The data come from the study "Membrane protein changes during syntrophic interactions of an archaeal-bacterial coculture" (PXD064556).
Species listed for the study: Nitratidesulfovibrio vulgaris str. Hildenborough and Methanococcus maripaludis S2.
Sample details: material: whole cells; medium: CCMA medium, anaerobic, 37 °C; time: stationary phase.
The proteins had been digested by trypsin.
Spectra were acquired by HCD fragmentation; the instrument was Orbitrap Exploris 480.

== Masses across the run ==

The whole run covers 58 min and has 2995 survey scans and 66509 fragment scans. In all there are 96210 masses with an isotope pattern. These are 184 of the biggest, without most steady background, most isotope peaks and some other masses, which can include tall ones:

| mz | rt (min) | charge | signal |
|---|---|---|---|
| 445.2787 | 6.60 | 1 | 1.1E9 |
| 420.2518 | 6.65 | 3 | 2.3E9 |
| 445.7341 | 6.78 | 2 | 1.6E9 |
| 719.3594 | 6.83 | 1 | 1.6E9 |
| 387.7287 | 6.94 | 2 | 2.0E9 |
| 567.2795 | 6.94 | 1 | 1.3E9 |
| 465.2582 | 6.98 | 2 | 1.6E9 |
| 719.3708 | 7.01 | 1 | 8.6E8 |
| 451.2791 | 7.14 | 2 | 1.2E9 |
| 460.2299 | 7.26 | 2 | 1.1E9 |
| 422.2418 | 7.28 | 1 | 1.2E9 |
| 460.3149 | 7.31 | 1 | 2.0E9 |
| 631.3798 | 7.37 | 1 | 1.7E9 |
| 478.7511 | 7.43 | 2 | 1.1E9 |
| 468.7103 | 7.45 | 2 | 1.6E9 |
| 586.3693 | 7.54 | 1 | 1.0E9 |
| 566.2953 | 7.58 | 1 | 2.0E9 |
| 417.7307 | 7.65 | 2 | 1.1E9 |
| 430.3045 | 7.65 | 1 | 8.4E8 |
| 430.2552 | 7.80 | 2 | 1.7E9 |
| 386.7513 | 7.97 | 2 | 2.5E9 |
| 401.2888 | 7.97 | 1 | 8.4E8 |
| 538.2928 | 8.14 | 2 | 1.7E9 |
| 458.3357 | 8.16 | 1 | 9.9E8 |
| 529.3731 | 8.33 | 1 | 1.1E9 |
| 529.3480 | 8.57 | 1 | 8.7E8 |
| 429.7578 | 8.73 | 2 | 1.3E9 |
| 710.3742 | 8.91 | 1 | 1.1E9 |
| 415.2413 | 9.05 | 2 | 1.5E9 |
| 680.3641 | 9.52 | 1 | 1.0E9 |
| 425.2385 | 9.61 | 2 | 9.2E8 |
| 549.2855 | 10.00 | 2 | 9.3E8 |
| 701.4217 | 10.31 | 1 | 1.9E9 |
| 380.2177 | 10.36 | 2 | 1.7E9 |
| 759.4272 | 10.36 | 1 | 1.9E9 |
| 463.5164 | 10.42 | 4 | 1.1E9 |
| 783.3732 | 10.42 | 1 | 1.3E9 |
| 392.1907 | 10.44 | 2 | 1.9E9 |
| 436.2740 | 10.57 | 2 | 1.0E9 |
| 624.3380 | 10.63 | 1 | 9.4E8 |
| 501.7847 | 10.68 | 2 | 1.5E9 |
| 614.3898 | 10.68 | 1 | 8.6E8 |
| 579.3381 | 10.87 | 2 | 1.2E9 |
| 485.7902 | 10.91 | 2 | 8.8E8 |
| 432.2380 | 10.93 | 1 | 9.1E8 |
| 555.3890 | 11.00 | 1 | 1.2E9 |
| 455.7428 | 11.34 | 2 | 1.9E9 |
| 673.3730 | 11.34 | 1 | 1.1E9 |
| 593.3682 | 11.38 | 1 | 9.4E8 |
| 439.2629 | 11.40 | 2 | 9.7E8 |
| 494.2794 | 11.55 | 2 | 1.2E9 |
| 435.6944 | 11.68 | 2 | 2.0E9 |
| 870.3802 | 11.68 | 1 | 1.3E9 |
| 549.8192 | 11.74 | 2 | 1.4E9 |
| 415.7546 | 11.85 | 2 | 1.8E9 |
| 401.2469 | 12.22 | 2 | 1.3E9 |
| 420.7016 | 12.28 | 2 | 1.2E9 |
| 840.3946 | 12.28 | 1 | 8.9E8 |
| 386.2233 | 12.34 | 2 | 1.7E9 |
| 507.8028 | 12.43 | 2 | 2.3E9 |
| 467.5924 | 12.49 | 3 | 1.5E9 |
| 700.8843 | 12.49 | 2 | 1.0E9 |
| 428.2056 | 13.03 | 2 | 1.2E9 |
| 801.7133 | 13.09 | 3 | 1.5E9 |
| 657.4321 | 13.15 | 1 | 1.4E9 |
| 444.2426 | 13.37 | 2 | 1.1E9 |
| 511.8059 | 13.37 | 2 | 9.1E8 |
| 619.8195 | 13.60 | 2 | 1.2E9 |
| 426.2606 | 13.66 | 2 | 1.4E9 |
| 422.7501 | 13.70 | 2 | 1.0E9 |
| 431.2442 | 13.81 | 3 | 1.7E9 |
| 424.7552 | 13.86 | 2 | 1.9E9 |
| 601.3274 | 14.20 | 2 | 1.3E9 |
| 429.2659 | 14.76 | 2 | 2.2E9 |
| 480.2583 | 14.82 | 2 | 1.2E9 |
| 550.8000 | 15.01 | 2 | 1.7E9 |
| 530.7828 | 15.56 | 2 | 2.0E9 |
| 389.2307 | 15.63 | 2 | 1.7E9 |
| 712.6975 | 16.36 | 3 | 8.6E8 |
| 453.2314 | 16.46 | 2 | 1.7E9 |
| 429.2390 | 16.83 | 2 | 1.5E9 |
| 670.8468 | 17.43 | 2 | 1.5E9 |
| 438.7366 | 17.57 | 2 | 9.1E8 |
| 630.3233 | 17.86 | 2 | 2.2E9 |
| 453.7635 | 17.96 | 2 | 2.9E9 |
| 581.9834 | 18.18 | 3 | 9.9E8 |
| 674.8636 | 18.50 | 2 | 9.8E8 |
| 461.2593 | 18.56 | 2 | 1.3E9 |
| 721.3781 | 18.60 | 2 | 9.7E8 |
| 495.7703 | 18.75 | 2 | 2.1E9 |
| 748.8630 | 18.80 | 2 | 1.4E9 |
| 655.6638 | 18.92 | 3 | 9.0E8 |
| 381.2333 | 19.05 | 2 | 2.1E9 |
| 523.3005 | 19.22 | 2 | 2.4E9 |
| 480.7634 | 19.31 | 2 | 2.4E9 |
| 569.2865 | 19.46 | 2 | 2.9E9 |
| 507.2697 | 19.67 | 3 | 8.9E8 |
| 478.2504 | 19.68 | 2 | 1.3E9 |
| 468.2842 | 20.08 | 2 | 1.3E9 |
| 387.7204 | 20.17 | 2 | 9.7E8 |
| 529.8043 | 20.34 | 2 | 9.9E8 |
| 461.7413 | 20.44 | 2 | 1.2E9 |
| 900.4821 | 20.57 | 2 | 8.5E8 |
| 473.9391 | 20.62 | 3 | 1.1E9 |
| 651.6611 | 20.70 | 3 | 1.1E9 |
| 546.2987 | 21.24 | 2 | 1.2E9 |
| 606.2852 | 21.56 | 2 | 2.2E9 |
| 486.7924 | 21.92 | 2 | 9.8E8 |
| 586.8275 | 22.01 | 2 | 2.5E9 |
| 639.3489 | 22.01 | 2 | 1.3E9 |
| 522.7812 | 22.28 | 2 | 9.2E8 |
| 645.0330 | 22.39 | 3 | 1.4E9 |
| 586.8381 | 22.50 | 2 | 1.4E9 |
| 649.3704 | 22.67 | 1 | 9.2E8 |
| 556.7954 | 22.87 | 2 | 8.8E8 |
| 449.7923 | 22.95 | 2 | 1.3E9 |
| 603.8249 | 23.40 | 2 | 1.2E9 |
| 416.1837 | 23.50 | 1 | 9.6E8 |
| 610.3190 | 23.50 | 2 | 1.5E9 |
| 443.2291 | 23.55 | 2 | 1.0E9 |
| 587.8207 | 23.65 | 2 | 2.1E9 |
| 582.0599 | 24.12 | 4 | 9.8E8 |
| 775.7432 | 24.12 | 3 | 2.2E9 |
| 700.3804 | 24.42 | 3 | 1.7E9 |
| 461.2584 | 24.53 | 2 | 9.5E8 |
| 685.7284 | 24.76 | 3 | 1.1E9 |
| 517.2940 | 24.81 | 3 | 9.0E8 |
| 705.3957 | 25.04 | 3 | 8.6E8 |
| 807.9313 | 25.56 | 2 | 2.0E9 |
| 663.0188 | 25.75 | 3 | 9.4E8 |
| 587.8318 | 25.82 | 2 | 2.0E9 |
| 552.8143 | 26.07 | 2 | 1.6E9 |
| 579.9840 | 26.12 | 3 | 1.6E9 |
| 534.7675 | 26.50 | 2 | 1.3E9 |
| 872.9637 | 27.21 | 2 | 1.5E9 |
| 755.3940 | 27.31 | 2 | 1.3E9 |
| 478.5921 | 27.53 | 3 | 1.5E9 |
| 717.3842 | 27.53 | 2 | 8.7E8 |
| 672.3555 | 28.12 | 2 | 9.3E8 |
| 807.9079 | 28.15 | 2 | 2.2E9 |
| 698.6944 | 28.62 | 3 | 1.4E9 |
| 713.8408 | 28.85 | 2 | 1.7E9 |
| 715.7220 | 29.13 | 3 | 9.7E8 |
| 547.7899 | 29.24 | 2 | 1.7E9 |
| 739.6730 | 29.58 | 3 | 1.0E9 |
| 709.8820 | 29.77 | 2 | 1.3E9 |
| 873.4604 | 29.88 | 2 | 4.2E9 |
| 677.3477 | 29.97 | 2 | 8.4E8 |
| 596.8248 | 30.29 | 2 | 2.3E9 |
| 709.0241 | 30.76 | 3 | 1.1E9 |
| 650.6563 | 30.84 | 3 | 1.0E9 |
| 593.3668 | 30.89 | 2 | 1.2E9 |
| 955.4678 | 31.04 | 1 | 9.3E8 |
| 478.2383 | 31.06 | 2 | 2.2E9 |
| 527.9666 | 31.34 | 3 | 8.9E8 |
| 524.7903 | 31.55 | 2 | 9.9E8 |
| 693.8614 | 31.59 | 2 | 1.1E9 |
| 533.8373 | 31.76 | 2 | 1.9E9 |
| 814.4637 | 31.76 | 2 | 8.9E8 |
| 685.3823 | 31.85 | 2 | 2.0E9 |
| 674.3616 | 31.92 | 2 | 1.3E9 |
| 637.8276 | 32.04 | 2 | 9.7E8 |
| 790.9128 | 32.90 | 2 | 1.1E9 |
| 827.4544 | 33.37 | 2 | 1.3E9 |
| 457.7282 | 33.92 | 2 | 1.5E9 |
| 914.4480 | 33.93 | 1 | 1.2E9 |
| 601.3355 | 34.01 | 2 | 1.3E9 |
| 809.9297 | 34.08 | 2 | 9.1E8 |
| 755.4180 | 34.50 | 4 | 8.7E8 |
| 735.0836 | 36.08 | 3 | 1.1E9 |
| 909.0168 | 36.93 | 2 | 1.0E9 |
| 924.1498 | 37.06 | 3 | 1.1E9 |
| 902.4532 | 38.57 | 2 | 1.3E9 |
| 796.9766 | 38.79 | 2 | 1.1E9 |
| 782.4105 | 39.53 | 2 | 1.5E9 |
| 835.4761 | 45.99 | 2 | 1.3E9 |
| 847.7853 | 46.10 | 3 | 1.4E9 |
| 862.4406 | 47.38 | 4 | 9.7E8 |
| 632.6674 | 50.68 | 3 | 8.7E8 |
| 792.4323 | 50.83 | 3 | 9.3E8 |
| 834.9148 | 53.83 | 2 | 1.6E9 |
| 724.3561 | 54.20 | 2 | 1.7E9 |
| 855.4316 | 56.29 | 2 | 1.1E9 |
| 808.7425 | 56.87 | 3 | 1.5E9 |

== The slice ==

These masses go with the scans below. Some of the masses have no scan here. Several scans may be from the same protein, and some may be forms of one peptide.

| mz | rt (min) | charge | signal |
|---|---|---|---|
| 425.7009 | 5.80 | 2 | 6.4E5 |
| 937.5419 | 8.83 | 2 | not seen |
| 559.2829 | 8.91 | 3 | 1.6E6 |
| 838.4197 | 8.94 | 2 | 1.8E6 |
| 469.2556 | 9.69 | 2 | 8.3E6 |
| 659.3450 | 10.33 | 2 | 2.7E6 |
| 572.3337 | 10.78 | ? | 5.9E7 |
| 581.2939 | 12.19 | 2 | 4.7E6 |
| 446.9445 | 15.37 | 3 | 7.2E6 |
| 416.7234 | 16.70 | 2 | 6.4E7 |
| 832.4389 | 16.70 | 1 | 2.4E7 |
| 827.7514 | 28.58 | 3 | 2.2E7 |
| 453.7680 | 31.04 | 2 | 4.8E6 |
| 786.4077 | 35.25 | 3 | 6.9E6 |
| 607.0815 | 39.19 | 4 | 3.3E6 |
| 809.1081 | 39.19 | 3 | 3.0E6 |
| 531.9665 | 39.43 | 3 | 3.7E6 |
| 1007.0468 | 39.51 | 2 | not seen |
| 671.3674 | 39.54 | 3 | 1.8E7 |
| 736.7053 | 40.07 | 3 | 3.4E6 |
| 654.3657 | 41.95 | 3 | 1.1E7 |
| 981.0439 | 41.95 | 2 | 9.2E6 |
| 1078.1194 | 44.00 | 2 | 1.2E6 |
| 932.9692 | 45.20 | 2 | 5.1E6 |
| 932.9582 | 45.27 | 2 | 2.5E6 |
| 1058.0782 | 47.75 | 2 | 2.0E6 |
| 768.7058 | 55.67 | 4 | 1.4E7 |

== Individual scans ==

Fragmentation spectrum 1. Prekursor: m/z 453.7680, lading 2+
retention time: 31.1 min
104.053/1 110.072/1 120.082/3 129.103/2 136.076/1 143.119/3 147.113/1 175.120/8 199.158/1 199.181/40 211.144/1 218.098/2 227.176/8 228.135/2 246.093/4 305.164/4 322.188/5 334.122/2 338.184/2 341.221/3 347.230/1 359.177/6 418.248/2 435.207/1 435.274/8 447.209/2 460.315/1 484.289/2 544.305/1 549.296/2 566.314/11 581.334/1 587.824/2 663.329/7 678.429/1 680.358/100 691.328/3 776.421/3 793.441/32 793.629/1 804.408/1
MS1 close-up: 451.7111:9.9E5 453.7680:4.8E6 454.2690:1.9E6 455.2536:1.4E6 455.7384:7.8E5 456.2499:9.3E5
Ranking:
1. IINMIFR (confidence 0.99)
Protein: Chemotaxis protein CheA (cheA, Q6LYR1, Methanococcus maripaludis)
Peak annotations: 104.053 imm(M); 120.082 imm(F); 175.120 y(1); 199.181 a(2); 218.098 internal NM-CO; 227.176 b(2); 228.135 internal IN; 246.093 internal NM; 305.164 y(2)-NH3; 322.188 y(2); 341.221 b(3); 359.177 internal INM; 418.248 y(3)-NH3; 435.274 y(3); 566.314 y(4); 663.329 y(5)-NH3; 680.358 y(5); 776.421 y(6)-NH3; 793.441 y(6)

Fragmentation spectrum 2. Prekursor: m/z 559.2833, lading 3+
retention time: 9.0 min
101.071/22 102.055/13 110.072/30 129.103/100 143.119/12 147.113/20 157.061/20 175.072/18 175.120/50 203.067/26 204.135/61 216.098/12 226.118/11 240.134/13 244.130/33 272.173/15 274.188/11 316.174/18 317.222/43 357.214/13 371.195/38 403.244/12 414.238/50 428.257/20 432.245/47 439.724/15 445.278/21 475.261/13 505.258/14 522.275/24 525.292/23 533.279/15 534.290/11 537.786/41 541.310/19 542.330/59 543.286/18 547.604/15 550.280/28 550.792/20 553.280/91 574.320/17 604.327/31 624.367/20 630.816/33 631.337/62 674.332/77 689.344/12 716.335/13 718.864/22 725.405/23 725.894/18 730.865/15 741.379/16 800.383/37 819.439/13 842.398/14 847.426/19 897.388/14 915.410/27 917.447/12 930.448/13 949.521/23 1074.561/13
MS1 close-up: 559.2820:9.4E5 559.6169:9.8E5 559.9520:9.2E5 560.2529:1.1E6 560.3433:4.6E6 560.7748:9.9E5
Ranking:
1. QSISGENIGEKRKDD (confidence 0.90)
Protein: Polyferredoxin (ehaP, Q6LX89, Methanococcus maripaludis)
Peak annotations: 101.071 a(1); 102.055 imm(E); 216.098 b(2); 533.279 y(4); 537.786 y(9)²⁺; 553.280 precursor-H2O³⁺; 630.816 y(11)²⁺; 674.332 y(12)²⁺; 716.335 b(7); 730.865 y(13)²⁺; 847.426 y(7); 1074.561 y(9)

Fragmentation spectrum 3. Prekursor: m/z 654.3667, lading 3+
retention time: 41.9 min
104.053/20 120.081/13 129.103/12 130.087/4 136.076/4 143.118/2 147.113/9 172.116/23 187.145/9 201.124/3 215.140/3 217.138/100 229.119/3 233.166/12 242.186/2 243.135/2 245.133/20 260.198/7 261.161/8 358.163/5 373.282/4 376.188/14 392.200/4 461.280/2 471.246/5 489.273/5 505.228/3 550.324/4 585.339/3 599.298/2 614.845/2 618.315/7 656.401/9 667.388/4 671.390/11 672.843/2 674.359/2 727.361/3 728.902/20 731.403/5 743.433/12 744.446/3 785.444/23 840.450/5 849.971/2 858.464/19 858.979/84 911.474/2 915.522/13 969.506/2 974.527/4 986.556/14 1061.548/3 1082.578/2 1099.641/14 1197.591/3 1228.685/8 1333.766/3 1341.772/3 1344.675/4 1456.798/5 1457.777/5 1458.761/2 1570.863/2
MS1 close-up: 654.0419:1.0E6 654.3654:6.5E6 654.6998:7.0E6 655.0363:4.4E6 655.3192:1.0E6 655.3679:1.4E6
Ranking:
1. MIFLDLELKDSPGELLK (confidence 0.99)
Protein: Amino acid-binding ACT (MMP1701, Q6LWK8, Methanococcus maripaludis)
Peak annotations: 104.053 imm(M); 120.081 imm(F); 129.103 y(1)-H2O; 130.087 y(1)-NH3; 147.113 y(1); 187.145 y(3)²⁺; 201.124 internal LD-CO; 215.140 internal LE-CO; 217.138 a(2); 229.119 internal LD; 233.166 internal IF-CO; 242.186 y(2)-H2O; 243.135 internal LE; 245.133 b(2); 260.198 y(2); 261.161 internal IF; 358.163 internal DLE; 373.282 y(3); 376.188 internal FLD; 392.200 b(3); 471.246 internal LDLE; 489.273 internal IFLD; 550.324 y(10)²⁺; 614.845 y(11)²⁺; 656.401 y(6); 671.390 y(12)²⁺; 728.902 y(13)²⁺; 743.433 y(7); 785.444 y(14)²⁺; 840.450 y(8)-H2O; 849.971 y(15)-H2O²⁺; 858.464 y(8); 858.979 y(15)²⁺; 915.522 y(16)²⁺; 986.556 y(9); 1099.641 y(10); 1228.685 y(11); 1341.772 y(12); 1456.798 y(13)

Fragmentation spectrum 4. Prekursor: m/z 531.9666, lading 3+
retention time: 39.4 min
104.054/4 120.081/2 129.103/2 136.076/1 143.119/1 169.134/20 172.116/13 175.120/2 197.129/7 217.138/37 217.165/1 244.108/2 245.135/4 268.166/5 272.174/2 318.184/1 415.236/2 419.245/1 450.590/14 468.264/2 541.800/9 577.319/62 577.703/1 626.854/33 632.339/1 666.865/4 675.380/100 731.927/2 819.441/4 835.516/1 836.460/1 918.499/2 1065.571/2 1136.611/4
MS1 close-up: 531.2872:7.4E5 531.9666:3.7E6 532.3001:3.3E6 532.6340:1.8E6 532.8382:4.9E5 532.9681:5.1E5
Ranking:
1. MIPVAFVFNRFPR (confidence 0.99)
Protein: Chemotaxis protein CheA (cheA, Q6LYR1, Methanococcus maripaludis)
Peak annotations: 104.054 imm(M); 120.081 imm(F); 169.134 internal PV-CO; 175.120 y(1); 197.129 internal PV; 217.138 a(2); 245.135 b(2); 268.166 internal PVA; 272.174 y(2); 318.184 internal VAF; 415.236 internal PVAF; 419.245 y(3); 450.590 y(11)³⁺; 468.264 y(7)²⁺; 541.800 y(8)²⁺; 577.319 y(9)²⁺; 626.854 y(10)²⁺; 666.865 y(11)-NH3²⁺; 675.380 y(11)²⁺; 731.927 y(12)²⁺; 819.441 y(6)-NH3; 836.460 y(6); 918.499 y(7)-NH3; 1065.571 y(8)-NH3; 1136.611 y(9)-NH3

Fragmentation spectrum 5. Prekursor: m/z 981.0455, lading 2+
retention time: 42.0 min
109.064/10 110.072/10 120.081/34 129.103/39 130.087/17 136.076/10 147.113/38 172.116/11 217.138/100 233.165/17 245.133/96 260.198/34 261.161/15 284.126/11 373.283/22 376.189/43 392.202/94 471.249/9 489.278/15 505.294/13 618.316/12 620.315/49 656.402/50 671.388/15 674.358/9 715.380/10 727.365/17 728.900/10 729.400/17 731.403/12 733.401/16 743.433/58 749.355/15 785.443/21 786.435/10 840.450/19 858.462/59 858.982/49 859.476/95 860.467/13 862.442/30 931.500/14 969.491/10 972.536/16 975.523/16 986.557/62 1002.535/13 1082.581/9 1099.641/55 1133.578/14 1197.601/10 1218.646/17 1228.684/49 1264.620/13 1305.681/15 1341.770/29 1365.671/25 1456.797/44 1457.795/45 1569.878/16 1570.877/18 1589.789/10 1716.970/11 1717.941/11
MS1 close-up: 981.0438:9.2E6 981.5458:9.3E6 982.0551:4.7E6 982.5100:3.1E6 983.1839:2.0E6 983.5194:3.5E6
The same neutral mass as scan 3, in a different charge state and at about the same time. Shared peaks include that scan's y(10), y(11), y(12), y(12)²⁺, y(13), y(13)²⁺, y(14)²⁺ and y(15)²⁺.
Ranking:
1. MIFLDLELKDSPGELLK (confidence 0.99)
Protein: Amino acid-binding ACT (MMP1701, Q6LWK8, Methanococcus maripaludis)
Peak annotations: 120.081 imm(F); 129.103 y(1)-H2O; 130.087 y(1)-NH3; 147.113 y(1); 217.138 a(2); 233.165 internal IF-CO; 245.133 b(2); 260.198 y(2); 261.161 internal IF; 284.126 internal PGE; 373.283 y(3); 376.189 internal FLD; 392.202 b(3); 471.249 internal LDLE; 620.315 b(5); 656.402 y(6); 671.388 y(12)²⁺; 728.900 y(13)²⁺; 729.400 y(13)²⁺ iso1; 733.401 b(6); 743.433 y(7); 785.443 y(14)²⁺; 840.450 y(8)-H2O; 858.462 y(8); 858.982 y(15)²⁺; 859.476 y(15)²⁺ iso1; 862.442 b(7); 972.536 precursor-NH3²⁺; 975.523 b(8); 986.557 y(9); 1099.641 y(10); 1218.646 b(10); 1228.684 y(11); 1305.681 b(11); 1341.770 y(12); 1456.797 y(13); 1457.795 y(13) iso1; 1569.878 y(14); 1570.877 y(14) iso1
Probably co-isolated: GSLLNITMMAASVGQQSVR/2 at m/z 982.01, with 489.278 y(4); 674.358 y(6); 860.467 y(8); 931.500 y(9); 1002.535 y(10); 1133.578 y(11); 1264.620 y(12); 1365.671 y(13)

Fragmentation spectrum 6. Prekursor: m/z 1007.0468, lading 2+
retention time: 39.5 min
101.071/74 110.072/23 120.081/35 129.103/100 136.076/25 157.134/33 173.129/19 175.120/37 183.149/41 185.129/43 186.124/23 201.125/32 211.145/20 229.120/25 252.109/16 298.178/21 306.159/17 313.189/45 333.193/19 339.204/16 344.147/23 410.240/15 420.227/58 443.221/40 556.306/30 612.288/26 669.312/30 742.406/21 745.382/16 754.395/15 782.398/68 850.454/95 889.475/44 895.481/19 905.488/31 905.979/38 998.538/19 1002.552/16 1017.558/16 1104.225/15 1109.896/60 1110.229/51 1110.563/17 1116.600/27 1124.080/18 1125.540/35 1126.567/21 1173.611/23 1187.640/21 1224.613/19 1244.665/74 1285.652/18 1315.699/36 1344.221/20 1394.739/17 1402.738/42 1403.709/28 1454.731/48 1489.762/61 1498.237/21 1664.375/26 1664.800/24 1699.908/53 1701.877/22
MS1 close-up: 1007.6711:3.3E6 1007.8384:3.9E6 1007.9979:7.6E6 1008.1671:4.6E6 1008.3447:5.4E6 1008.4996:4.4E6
Ranking:
1. ALQPISSAGANIFSVIHMR picked at isotope +1 (confidence 0.99)
Protein: Amino acid-binding ACT (MMP1701, Q6LWK8, Methanococcus maripaludis)
Peak annotations: 101.071 imm(Q); 110.072 imm(H); 120.081 imm(F); 157.134 a(2); 173.129 internal IS-CO; 175.120 y(1); 183.149 internal PI-CO; 185.129 b(2); 201.125 internal IS; 211.145 internal PI; 298.178 internal PIS; 306.159 y(2); 313.189 b(3); 339.204 internal LQP; 410.240 b(4); 443.221 y(3); 556.306 y(4); 742.406 y(6); 745.382 y(14)²⁺; 850.454 y(16)²⁺; 889.475 y(7); 905.488 y(17)-H2O²⁺; 905.979 y(17)-NH3²⁺; 1002.552 y(8); 1116.600 y(9); 1187.640 y(10); 1244.665 y(11); 1315.699 y(12); 1402.738 y(13); 1489.762 y(14); 1699.908 y(16)

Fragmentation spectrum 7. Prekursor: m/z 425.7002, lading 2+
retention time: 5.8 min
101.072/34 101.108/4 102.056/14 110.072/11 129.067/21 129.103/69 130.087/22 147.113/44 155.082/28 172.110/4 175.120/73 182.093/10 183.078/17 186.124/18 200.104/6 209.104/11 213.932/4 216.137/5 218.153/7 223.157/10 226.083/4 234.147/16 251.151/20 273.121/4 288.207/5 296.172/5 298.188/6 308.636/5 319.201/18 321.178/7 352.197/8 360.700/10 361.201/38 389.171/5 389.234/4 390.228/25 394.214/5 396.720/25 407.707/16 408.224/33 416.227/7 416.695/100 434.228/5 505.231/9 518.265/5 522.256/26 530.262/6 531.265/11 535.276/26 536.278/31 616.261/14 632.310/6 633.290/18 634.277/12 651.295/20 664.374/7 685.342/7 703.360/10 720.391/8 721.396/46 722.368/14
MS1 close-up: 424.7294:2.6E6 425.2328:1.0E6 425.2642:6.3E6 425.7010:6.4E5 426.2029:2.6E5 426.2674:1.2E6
Ranking:
1. QAENSSSK (confidence 0.99)
Protein: Chemotaxis protein CheA (cheA, Q6LYR1, Methanococcus maripaludis)
Peak annotations: 101.072 a(1); 101.108 imm(K); 102.056 imm(E); 129.103 y(1)-H2O; 130.087 y(1)-NH3; 147.113 y(1); 172.110 a(2); 182.093 b(2)-H2O; 183.078 b(2)-NH3; 200.104 b(2); 216.137 y(2)-H2O; 234.147 y(2); 321.178 y(3); 416.695 precursor-H2O²⁺; 505.231 y(5)-NH3; 522.256 y(5); 633.290 y(6)-H2O; 634.277 y(6)-NH3; 651.295 y(6)
Probably co-isolated: GAGKTDTAK/2 at m/z 424.73, with 129.067 b(2); 218.153 y(2); 319.201 y(3); 434.228 y(4); 530.262 b(6); 535.276 y(5); 720.391 y(7)

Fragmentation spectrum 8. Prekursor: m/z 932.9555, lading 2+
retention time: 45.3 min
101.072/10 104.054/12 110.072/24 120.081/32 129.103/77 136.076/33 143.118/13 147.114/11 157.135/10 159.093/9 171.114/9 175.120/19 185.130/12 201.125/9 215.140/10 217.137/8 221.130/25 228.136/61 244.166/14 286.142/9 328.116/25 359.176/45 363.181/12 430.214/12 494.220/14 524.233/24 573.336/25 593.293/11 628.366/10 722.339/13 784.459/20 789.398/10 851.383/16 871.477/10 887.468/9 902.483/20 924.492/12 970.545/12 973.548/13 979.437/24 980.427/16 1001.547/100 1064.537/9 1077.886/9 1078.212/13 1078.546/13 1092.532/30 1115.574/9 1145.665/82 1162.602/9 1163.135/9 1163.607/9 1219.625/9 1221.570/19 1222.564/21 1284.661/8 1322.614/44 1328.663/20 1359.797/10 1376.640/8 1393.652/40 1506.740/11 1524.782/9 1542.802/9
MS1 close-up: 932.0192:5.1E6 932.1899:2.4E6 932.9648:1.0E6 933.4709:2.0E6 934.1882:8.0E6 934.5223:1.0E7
Ranking:
1. LNMLATELQEEVMGMR (confidence 0.99)
Protein: Chemotaxis protein CheA (cheA, Q6LYR1, Methanococcus maripaludis)
Peak annotations: 101.072 imm(Q); 104.054 imm(M); 175.120 y(1); 228.136 b(2); 359.176 b(3); 363.181 y(3); 430.214 internal NMLA; 494.220 y(4); 593.293 y(5); 722.339 y(6); 851.383 y(7); 979.437 y(8); 1092.532 y(9); 1221.570 y(10); 1222.564 y(10) iso1; 1322.614 y(11); 1376.640 y(12)-NH3; 1393.652 y(12); 1506.740 y(13)

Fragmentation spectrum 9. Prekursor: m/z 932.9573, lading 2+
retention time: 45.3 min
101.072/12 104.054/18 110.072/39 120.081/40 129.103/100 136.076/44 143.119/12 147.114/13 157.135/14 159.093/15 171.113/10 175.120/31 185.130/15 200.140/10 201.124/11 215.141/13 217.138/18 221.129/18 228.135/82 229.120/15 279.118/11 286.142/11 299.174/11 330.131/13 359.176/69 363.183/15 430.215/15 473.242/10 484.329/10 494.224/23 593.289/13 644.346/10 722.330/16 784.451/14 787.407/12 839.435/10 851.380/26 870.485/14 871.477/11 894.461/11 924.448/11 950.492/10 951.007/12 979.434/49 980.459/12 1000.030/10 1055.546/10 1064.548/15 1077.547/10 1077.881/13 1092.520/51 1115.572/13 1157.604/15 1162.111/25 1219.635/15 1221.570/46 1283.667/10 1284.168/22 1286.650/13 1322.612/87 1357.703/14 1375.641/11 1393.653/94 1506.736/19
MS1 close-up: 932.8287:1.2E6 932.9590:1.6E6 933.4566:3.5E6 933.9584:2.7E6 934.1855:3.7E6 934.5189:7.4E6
The same precursor as scan 8 and at about the same time. Recurring here: scan 8's y(6), y(7), y(8), y(9), y(10), y(11), y(12) and y(13).
Ranking:
1. LNMLATELQEEVMGMR (confidence 0.99)
Protein: Chemotaxis protein CheA (cheA, Q6LYR1, Methanococcus maripaludis)
Peak annotations: 101.072 imm(Q); 104.054 imm(M); 157.135 internal LA-CO; 175.120 y(1); 185.130 internal LA; 200.140 a(2); 201.124 internal EV-CO; 228.135 b(2); 229.120 internal EV; 359.176 b(3); 363.183 y(3); 430.215 internal NMLA; 494.224 y(4); 593.289 y(5); 644.346 b(6); 722.330 y(6); 851.380 y(7); 924.448 precursor-NH3²⁺; 979.434 y(8); 1092.520 y(9); 1221.570 y(10); 1322.612 y(11); 1375.641 y(12)-H2O; 1393.653 y(12); 1506.736 y(13)

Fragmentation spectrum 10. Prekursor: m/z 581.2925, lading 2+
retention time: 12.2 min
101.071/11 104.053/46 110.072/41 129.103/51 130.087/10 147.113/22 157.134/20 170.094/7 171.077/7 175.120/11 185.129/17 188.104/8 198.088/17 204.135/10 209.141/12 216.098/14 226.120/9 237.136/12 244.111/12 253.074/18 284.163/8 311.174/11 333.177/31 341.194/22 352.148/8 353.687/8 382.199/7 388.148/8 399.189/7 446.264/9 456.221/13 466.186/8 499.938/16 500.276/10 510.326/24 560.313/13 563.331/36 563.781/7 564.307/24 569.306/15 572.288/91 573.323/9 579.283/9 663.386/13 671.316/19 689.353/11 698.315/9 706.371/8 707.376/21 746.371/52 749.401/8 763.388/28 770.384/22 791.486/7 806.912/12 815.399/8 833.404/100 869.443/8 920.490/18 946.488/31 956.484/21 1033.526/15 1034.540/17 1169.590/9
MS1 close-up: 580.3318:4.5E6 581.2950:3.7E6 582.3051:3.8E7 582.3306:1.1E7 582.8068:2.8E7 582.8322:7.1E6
Compared with scan 2, this peptide measures about 514.26 Da lighter. Shared peaks include that scan's b(2). Moved by the same mass: that scan's y(7) to 333.177 (y(3) here), y(9) to 560.313 (y(5) here).
Ranking:
1. QSISGENIGEK (confidence 0.99)
Protein: Polyferredoxin (ehaP, Q6LX89, Methanococcus maripaludis)
Peak annotations: 101.071 a(1); 129.103 y(1)-H2O; 130.087 y(1)-NH3; 147.113 y(1); 188.104 a(2); 198.088 b(2)-H2O; 216.098 b(2); 311.174 b(3)-H2O; 333.177 y(3); 388.148 internal SGEN; 399.189 b(4)-NH3; 446.264 y(4); 560.313 y(5); 572.288 precursor-H2O²⁺; 689.353 y(6); 698.315 b(7)-H2O; 746.371 y(7); 815.399 y(8)-H2O; 833.404 y(8); 946.488 y(9); 1033.526 y(10)

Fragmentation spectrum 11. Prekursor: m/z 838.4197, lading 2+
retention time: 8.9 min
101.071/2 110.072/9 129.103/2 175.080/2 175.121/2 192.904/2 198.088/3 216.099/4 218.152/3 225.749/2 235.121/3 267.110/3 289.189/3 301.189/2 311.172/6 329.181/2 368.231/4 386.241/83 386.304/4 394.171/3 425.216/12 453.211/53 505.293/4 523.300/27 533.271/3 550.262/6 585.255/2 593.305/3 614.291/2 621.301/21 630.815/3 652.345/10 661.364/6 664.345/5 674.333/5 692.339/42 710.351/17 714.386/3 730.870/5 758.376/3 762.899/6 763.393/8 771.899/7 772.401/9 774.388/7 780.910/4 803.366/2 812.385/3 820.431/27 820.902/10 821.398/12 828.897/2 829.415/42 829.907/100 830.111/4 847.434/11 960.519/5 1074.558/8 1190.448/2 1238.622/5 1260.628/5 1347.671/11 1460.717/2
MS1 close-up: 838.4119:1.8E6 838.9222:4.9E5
Same neutral mass as scan 2, at another charge and at about the same time. The peaks in common include scan 2's b(2), y(4), y(7), y(9), y(11)²⁺, y(12)²⁺ and y(13)²⁺.
Ranking:
1. QSISGENIGEKRKDD (confidence 0.99)
Protein: Polyferredoxin (ehaP, Q6LX89, Methanococcus maripaludis)
Peak annotations: 101.071 a(1); 198.088 b(2)-H2O; 216.099 b(2); 301.189 a(3); 311.172 b(3)-H2O; 329.181 b(3); 533.271 y(4); 585.255 b(6)-NH3; 593.305 y(10)-H2O²⁺; 630.815 y(11)²⁺; 661.364 y(5); 674.333 y(12)²⁺; 714.386 b(13)²⁺; 730.870 y(13)²⁺; 762.899 b(14)-H2O²⁺; 763.393 b(14)-NH3²⁺; 771.899 b(14)²⁺; 772.401 y(6)-H2O; 774.388 y(14)²⁺; 812.385 b(8)-NH3; 829.415 b(8); 829.907 precursor-NH3²⁺; 847.434 y(7); 960.519 y(8); 1074.558 y(9); 1260.628 y(11); 1347.671 y(12); 1460.717 y(13)

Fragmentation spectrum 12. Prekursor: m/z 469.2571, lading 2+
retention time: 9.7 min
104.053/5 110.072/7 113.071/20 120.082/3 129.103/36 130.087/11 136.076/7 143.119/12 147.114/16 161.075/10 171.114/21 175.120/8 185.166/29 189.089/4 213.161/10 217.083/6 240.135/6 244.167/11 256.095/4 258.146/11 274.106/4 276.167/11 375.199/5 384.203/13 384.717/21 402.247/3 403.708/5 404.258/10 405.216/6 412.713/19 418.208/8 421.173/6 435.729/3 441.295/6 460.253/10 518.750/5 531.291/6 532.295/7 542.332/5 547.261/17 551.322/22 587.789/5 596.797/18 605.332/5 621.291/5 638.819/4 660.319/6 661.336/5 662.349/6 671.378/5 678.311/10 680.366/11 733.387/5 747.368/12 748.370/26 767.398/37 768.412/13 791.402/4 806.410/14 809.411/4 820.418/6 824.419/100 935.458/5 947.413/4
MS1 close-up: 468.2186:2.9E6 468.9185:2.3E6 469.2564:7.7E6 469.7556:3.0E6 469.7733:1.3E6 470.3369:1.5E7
Ranking:
1. LGSEFKEK (confidence 0.99)
Protein: Polyferredoxin (ehaP, Q6LX89, Methanococcus maripaludis)
Peak annotations: 120.082 imm(F); 129.103 y(1)-H2O; 130.087 y(1)-NH3; 143.119 a(2); 147.114 y(1); 171.114 b(2); 189.089 internal SE-CO; 217.083 internal SE; 240.135 b(3)-H2O; 256.095 internal GSE-H2O; 258.146 b(3); 274.106 internal GSE; 276.167 y(4)²⁺; 375.199 y(6)-H2O²⁺; 384.203 y(6)²⁺; 403.708 y(7)-H2O²⁺; 405.216 internal EFK; 412.713 y(7)²⁺; 421.173 internal GSEF; 460.253 precursor-H2O²⁺; 551.322 y(4); 662.349 b(6); 680.366 y(5); 767.398 y(6); 791.402 b(7); 806.410 y(7)-H2O; 824.419 y(7)

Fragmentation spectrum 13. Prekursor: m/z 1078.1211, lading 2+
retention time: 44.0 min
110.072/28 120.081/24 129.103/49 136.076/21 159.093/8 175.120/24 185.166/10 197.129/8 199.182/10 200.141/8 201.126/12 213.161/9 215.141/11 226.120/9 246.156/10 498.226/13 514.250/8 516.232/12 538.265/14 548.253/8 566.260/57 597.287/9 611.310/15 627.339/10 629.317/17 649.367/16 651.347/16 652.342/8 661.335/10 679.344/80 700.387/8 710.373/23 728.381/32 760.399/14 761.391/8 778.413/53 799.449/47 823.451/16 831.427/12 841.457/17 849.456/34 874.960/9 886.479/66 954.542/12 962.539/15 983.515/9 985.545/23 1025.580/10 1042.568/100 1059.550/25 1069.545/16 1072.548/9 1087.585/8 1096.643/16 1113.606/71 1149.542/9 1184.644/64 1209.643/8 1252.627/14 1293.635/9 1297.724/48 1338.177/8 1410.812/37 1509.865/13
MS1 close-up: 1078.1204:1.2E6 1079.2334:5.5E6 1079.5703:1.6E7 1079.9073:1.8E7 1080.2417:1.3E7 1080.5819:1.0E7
Ranking: not identified

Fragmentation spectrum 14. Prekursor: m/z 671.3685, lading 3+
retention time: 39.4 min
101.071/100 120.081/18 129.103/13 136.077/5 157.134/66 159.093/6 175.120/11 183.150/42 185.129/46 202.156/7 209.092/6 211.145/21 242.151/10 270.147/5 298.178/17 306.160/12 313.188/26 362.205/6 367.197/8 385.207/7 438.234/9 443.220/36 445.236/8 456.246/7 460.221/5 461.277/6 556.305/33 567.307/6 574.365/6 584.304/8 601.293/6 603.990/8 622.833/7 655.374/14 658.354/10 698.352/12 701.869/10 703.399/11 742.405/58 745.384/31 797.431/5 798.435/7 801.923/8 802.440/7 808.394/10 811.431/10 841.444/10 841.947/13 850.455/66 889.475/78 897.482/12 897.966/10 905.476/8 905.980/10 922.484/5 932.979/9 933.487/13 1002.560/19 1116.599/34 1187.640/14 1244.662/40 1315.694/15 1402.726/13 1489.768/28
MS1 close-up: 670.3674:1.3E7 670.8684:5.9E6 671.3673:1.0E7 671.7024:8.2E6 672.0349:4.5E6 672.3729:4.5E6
Ranking:
1. ALQPISSAGANIFSVIHMR (confidence 0.99)
Protein: Amino acid-binding ACT (MMP1701, Q6LWK8, Methanococcus maripaludis)
Peak annotations: 101.071 imm(Q); 120.081 imm(F); 157.134 a(2); 175.120 y(1); 183.150 internal PI-CO; 185.129 b(2); 211.145 internal PI; 242.151 internal LQ; 298.178 internal PIS; 306.160 y(2); 313.188 b(3); 385.207 internal PISS; 443.220 y(3); 456.246 internal PISSA; 556.305 y(4); 567.307 y(16)³⁺; 622.833 y(11)²⁺; 655.374 y(5); 658.354 y(12)²⁺; 701.869 y(13)²⁺; 742.405 y(6); 745.384 y(14)²⁺; 801.923 y(15)²⁺; 841.444 y(16)-H2O²⁺; 841.947 y(16)-NH3²⁺; 850.455 y(16)²⁺; 889.475 y(7); 905.476 y(17)-H2O²⁺; 905.980 y(17)-H2O²⁺ iso1; 1002.560 y(8); 1116.599 y(9); 1187.640 y(10); 1244.662 y(11); 1315.694 y(12); 1402.726 y(13); 1489.768 y(14)

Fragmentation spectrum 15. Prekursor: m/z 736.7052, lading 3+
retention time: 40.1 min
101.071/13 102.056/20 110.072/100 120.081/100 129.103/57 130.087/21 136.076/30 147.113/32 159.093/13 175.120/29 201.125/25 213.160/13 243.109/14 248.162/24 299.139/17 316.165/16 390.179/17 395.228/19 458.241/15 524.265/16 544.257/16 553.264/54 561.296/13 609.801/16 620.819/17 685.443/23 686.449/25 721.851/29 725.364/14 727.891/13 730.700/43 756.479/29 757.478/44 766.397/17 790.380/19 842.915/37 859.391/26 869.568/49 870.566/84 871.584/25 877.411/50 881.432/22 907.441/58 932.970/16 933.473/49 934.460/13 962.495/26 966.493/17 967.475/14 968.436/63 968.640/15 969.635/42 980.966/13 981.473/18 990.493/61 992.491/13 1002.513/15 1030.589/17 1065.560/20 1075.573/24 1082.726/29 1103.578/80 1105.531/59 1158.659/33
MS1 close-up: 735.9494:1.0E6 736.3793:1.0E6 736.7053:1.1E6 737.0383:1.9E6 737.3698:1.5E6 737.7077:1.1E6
Ranking:
1. IRDEFESILHSDLEEFTK (confidence 0.99)
Protein: Polyferredoxin (ehaP, Q6LX89, Methanococcus maripaludis)
Peak annotations: 102.056 imm(E); 110.072 imm(H); 120.081 imm(F); 129.103 y(1)-H2O; 130.087 y(1)-NH3; 147.113 y(1); 201.125 internal SI; 248.162 y(2); 395.228 y(3); 524.265 y(4); 544.257 y(9)-H2O²⁺; 553.264 y(9)²⁺; 609.801 y(10)²⁺; 620.819 b(10)²⁺; 721.851 b(12)²⁺; 730.700 precursor-H2O³⁺; 766.397 y(6); 790.380 b(6); 842.915 b(14)²⁺; 859.391 b(7)-H2O; 877.411 b(7); 881.432 y(7); 907.441 b(15)²⁺; 962.495 a(8); 980.966 b(16)²⁺; 981.473 b(16)²⁺ iso1; 990.493 b(8); 1103.578 b(9); 1105.531 y(9)

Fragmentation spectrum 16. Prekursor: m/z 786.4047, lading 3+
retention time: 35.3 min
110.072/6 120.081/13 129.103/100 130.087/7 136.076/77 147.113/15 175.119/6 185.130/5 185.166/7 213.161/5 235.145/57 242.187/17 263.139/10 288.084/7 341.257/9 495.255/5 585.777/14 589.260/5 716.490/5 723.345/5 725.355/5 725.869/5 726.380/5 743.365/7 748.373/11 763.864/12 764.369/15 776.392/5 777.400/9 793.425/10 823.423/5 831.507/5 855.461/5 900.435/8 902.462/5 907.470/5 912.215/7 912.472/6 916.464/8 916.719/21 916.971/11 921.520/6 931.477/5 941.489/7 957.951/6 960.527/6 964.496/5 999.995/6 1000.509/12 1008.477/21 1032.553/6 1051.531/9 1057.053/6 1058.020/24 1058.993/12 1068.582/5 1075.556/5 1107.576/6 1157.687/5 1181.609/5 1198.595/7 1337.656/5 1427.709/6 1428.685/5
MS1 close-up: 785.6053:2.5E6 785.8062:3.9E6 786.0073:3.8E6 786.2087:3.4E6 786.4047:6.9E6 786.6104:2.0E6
Ranking:
1. LKVTDSWVDEDFKNALNYAK picked at isotope +1 (confidence 0.99)
Protein: Uncharacterized protein (MMP0218, Q6M0Q1, Methanococcus maripaludis)
Peak annotations: 120.081 imm(F); 129.103 y(1)-H2O; 130.087 y(1)-NH3; 136.076 imm(Y); 147.113 y(1); 242.187 b(2); 341.257 b(3); 495.255 y(4); 748.373 y(19)³⁺; 776.392 y(7)-NH3; 777.400 y(7)-NH3 iso1; 793.425 y(7); 900.435 y(15)²⁺; 921.520 y(8); 931.477 b(16)²⁺; 957.951 y(16)²⁺; 1008.477 y(17)²⁺; 1058.020 y(18)²⁺; 1068.582 y(9)

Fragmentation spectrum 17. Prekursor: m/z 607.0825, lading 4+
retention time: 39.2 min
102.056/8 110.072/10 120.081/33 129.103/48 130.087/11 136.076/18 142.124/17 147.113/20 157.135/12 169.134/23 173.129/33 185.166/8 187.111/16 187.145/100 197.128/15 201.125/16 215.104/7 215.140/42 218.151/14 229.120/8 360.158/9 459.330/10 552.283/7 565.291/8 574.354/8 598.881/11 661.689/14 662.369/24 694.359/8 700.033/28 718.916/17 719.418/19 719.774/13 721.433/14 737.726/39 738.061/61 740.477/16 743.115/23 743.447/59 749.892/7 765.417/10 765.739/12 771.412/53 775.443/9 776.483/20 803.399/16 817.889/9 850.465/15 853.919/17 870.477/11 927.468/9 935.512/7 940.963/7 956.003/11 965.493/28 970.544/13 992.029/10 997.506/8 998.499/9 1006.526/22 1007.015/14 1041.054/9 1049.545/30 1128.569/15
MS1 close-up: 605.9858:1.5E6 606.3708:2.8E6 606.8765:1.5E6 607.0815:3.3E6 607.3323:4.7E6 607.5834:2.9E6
Ranking:
1. ITIDNEKLKELYDEFDKIAK (confidence 0.99)
Protein: Amino acid-binding ACT (MMP1701, Q6LWK8, Methanococcus maripaludis)
Peak annotations: 102.056 imm(E); 120.081 imm(F); 129.103 y(1)-H2O; 130.087 y(1)-NH3; 136.076 imm(Y); 147.113 y(1); 187.145 a(2); 197.128 b(2)-H2O; 201.125 y(2)-NH3; 215.140 b(2); 218.151 y(2); 229.120 internal ID; 459.330 y(4); 574.354 y(5); 661.689 y(16)³⁺; 700.033 y(17)³⁺; 721.433 y(6); 737.726 y(18)³⁺; 738.061 y(18)³⁺ iso1; 749.892 y(12)²⁺; 771.412 y(19)³⁺; 850.465 y(7); 870.477 y(14)²⁺; 965.493 y(8); 992.029 y(16)²⁺; 1049.545 y(17)²⁺; 1128.569 y(9)

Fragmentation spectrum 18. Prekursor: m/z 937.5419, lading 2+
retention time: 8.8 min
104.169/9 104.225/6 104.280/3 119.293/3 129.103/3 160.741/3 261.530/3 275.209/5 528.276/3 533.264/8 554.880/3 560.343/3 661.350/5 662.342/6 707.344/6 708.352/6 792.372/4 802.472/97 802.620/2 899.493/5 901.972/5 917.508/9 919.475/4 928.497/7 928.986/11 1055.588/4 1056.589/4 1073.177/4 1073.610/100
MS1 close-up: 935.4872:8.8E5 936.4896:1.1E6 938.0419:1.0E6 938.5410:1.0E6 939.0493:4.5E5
Ranking: not identified

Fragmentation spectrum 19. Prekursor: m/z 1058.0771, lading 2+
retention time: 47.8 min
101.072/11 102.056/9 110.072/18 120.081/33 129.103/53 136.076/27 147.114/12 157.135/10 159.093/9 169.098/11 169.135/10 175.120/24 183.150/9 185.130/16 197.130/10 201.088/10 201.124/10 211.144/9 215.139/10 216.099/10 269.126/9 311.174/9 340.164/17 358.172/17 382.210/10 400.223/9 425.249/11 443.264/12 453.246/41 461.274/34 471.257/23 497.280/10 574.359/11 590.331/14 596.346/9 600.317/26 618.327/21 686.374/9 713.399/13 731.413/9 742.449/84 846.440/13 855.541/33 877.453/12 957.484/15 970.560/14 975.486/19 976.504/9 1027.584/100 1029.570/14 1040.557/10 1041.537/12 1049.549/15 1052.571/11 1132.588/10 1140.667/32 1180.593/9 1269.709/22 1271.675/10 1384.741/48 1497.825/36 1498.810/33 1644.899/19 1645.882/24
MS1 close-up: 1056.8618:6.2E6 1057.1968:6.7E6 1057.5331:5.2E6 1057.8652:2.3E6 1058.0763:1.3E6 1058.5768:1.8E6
Ranking:
1. AAGGTLFLDEIGDLPALSQVK (confidence 0.99)
Protein: Sigma-54 dependent transcriptional regulator, putative/response regulator (DVU_1156, Q72CX7, Nitratidesulfovibrio vulgaris)
Peak annotations: 101.072 imm(Q); 102.056 imm(E); 120.081 imm(F); 129.103 y(1)-H2O; 147.114 y(1); 157.135 internal AL-CO; 169.098 internal PA; 183.150 internal LP-CO; 185.130 internal AL; 197.130 internal TL-H2O; 201.124 internal LS; 211.144 internal LP; 215.139 internal TL; 216.099 internal SQ; 340.164 b(5)-H2O; 358.172 b(5); 400.223 internal ALSQ; 443.264 y(4)-H2O; 453.246 b(6)-H2O; 461.274 y(4); 471.257 b(6); 574.359 y(5); 590.331 a(7); 596.346 internal PALSQV; 600.317 b(7)-H2O; 618.327 b(7); 713.399 b(8)-H2O; 731.413 b(8); 742.449 y(7); 846.440 b(9); 855.541 y(8); 970.560 y(9); 975.486 b(10); 1027.584 y(10); 1140.667 y(11); 1269.709 y(12); 1384.741 y(13); 1497.825 y(14); 1644.899 y(15)

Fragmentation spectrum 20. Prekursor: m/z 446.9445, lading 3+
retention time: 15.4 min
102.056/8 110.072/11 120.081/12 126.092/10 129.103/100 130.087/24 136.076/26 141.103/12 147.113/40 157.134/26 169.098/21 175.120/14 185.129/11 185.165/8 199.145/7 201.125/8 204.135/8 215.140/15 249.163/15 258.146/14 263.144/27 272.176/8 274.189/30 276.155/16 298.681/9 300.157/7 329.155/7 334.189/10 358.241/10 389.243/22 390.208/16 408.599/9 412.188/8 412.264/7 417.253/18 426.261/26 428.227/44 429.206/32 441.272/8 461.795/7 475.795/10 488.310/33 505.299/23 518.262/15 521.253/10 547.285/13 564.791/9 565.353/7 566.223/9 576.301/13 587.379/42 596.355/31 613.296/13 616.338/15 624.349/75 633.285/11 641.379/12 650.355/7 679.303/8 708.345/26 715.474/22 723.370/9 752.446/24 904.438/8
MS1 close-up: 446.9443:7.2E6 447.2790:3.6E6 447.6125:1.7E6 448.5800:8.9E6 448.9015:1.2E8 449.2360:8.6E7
Ranking:
1. DGRVPVKVVIEK (confidence 0.99)
Protein: Amino acid-binding ACT (MMP1701, Q6LWK8, Methanococcus maripaludis)
Peak annotations: 102.056 imm(E); 129.103 y(1)-H2O; 130.087 y(1)-NH3; 147.113 y(1); 258.146 y(2)-H2O; 263.144 b(5)²⁺; 276.155 y(2); 329.155 b(3); 358.241 y(6)²⁺; 389.243 y(3); 408.599 y(11)³⁺; 417.253 b(8)-H2O²⁺; 426.261 b(8)²⁺; 428.227 b(4); 441.272 precursor-NH3³⁺; 475.795 b(9)²⁺; 488.310 y(4); 587.379 y(5); 596.355 a(6); 624.349 b(6); 715.474 y(6); 752.446 b(7)

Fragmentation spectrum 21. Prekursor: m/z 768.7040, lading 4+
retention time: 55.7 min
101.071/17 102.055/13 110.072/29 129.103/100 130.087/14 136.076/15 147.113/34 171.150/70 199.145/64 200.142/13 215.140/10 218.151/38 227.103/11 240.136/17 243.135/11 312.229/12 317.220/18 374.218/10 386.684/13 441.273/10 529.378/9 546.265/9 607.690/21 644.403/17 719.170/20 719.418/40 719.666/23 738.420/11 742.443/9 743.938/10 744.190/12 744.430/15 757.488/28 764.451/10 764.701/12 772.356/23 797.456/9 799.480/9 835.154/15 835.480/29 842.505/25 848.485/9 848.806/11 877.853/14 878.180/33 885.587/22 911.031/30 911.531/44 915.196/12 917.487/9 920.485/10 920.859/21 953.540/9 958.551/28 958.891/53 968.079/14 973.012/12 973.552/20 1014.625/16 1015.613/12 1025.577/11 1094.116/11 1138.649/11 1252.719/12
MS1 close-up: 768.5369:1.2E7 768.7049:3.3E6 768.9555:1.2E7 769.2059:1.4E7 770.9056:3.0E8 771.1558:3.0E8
Ranking:
1. VVIEKLNDNLLHSIIENLEKLDVIVAK (confidence 0.99)
Protein: Amino acid-binding ACT (MMP1701, Q6LWK8, Methanococcus maripaludis)
Peak annotations: 102.055 imm(E); 110.072 imm(H); 129.103 y(1)-H2O; 130.087 y(1)-NH3; 147.113 y(1); 171.150 a(2); 199.145 b(2); 200.142 y(2)-H2O; 215.140 internal IE-CO; 218.151 y(2); 243.135 internal IE; 312.229 b(3); 317.220 y(3); 441.273 b(4); 529.378 y(5); 607.690 y(16)³⁺; 644.403 y(6); 719.170 y(25)⁴⁺; 719.418 y(25)⁴⁺ iso1; 719.666 y(25)⁴⁺ iso2; 738.420 b(13)²⁺; 742.443 y(13)²⁺; 743.938 y(26)⁴⁺; 744.190 y(26)⁴⁺ iso1; 757.488 y(7); 764.451 precursor-NH3⁴⁺; 764.701 precursor-NH3⁴⁺ iso1; 797.456 y(21)³⁺; 835.154 y(22)³⁺; 842.505 y(15)²⁺; 848.485 b(22)³⁺; 877.853 y(23)³⁺; 885.587 y(8); 911.031 y(16)²⁺; 911.531 b(8); 920.859 y(24)³⁺; 958.551 y(25)³⁺; 958.891 y(25)³⁺ iso1; 1014.625 y(9); 1015.613 y(18)-NH3²⁺; 1025.577 b(9); 1094.116 b(19)²⁺; 1138.649 b(10)

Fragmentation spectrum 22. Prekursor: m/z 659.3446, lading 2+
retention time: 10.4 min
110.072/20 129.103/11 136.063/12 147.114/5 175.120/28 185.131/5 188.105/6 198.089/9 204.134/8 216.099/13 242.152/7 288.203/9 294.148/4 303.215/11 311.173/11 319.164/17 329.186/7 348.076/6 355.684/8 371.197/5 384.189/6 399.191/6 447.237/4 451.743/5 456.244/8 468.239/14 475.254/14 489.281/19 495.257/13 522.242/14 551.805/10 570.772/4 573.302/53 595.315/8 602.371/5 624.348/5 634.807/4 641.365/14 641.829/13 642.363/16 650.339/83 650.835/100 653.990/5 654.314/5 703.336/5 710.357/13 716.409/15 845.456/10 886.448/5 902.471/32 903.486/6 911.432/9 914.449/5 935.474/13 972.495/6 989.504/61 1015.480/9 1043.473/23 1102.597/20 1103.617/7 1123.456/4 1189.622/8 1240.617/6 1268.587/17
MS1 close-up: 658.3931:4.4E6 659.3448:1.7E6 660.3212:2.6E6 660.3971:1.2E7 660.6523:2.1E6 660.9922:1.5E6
Against scan 10, this peptide measures about 156.10 Da heavier. The peaks in common include that scan's b(2). Shifted by that mass: scan 10's y(1) to 303.215 (y(2) here), y(3) to 489.281 (y(4) here), y(4) to 602.371 (y(5) here), y(5) to 716.409 (y(6) here), y(6) to 845.456 (y(7) here).
Ranking:
1. QSISGENIGEKR (confidence 0.99)
Protein: Polyferredoxin (ehaP, Q6LX89, Methanococcus maripaludis)
Peak annotations: 175.120 y(1); 188.105 a(2); 198.089 b(2)-H2O; 216.099 b(2); 303.215 y(2); 311.173 b(3)-H2O; 329.186 b(3); 399.191 b(4)-NH3; 451.743 y(8)²⁺; 489.281 y(4); 495.257 y(9)²⁺; 551.805 y(10)²⁺; 595.315 y(11)²⁺; 602.371 y(5); 650.339 precursor-H2O²⁺; 650.835 precursor-NH3²⁺; 716.409 y(6); 845.456 y(7); 886.448 b(9); 902.471 y(8); 972.495 y(9)-NH3; 989.504 y(9); 1015.480 b(10); 1102.597 y(10); 1189.622 y(11)
Probably co-isolated: MRPHTGSFEPQHPVSDR/3 at m/z 659.99, with 573.302 y(5); 935.474 y(8); 1043.473 b(9); 1268.587 b(11)

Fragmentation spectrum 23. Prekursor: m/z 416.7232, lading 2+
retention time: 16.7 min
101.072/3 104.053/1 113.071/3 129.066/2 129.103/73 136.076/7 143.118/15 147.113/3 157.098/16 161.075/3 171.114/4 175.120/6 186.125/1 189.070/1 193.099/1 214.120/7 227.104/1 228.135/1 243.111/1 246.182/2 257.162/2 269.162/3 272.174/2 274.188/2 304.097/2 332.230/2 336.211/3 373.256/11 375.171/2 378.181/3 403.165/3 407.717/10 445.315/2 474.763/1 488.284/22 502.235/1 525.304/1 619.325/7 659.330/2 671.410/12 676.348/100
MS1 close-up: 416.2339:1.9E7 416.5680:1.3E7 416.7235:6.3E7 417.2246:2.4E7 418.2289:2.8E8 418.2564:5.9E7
Ranking:
1. GVGMDVVR (confidence 0.99)
Protein: Chemotaxis protein CheA (cheA, Q6LYR1, Methanococcus maripaludis)
Peak annotations: 104.053 imm(M); 129.103 a(2); 157.098 b(2); 161.075 internal GM-CO; 175.120 y(1); 186.125 a(3); 189.070 internal GM; 214.120 b(3); 257.162 y(2)-NH3; 274.188 y(2); 304.097 internal GMD; 373.256 y(3); 403.165 internal VGMD; 407.717 precursor-H2O²⁺; 488.284 y(4); 619.325 y(5); 676.348 y(6)
Probably co-isolated: GLGAGGYPEIGKK/3 at m/z 416.23, with 147.113 y(1); 171.114 b(2); 228.135 b(3); 332.230 y(3); 445.315 y(4); 671.410 y(6)

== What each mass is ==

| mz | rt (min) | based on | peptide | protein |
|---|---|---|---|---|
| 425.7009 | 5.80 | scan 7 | QAENSSSK | cheA |
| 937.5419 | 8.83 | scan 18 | unknown | - |
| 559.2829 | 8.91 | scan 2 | QSISGENIGEKRKDD | ehaP |
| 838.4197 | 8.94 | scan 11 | QSISGENIGEKRKDD | ehaP |
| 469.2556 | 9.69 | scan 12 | LGSEFKEK | ehaP |
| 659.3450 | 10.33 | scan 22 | QSISGENIGEKR | ehaP |
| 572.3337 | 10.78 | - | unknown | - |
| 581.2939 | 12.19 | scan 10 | QSISGENIGEK | ehaP |
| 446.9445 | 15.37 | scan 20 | DGRVPVKVVIEK | Amino acid-binding ACT (Q6LWK8) |
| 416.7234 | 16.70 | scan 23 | GVGMDVVR | cheA |
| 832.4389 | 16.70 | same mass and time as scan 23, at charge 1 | GVGMDVVR | cheA |
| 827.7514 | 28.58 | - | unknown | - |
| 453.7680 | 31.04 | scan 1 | IINMIFR | cheA |
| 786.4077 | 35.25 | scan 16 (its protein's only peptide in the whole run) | LKVTDSWVDEDFKNALNYAK picked at isotope +1 | Uncharacterized protein (Q6M0Q1) (rests on one peptide) |
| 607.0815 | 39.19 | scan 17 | ITIDNEKLKELYDEFDKIAK | Amino acid-binding ACT (Q6LWK8) |
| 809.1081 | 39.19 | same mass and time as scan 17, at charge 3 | ITIDNEKLKELYDEFDKIAK | Amino acid-binding ACT (Q6LWK8) |
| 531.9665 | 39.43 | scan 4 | MIPVAFVFNRFPR | cheA |
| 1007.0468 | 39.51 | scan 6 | ALQPISSAGANIFSVIHMR picked at isotope +1 | Amino acid-binding ACT (Q6LWK8) |
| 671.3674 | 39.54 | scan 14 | ALQPISSAGANIFSVIHMR | Amino acid-binding ACT (Q6LWK8) |
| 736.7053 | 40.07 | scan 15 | IRDEFESILHSDLEEFTK | ehaP |
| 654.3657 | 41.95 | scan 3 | MIFLDLELKDSPGELLK | Amino acid-binding ACT (Q6LWK8) |
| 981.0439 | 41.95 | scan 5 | MIFLDLELKDSPGELLK | Amino acid-binding ACT (Q6LWK8) |
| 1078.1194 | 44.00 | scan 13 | unknown | - |
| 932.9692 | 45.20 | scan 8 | LNMLATELQEEVMGMR | cheA |
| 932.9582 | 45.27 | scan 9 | LNMLATELQEEVMGMR | cheA |
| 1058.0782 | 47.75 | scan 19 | AAGGTLFLDEIGDLPALSQVK | Sigma-54 dependent transcriptional regulator, putative/response regulator (Q72CX7) |
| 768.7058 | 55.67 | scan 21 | VVIEKLNDNLLHSIIENLEKLDVIVAK | Amino acid-binding ACT (Q6LWK8) |

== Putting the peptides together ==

- Scans 1, 4, 7, 8, 9 and 23: 5 peptides of Chemotaxis protein CheA (cheA, Q6LYR1, Methanococcus maripaludis). These scans cover residues 39-45, 534-541, 589-617 and 754-761 of its 920 residues.
- Scans 2, 10, 11, 12, 15 and 22: 5 peptides of Polyferredoxin (ehaP, Q6LX89, Methanococcus maripaludis). These scans cover residues 199-206, 347-364 and 379-393 of its 393 residues.
- Scans 3, 5, 6, 14, 17, 20 and 21: 5 peptides of Amino acid-binding ACT (MMP1701, Q6LWK8, Methanococcus maripaludis). These scans cover residues 1-36, 42-75 and 131-150 of its 160 residues.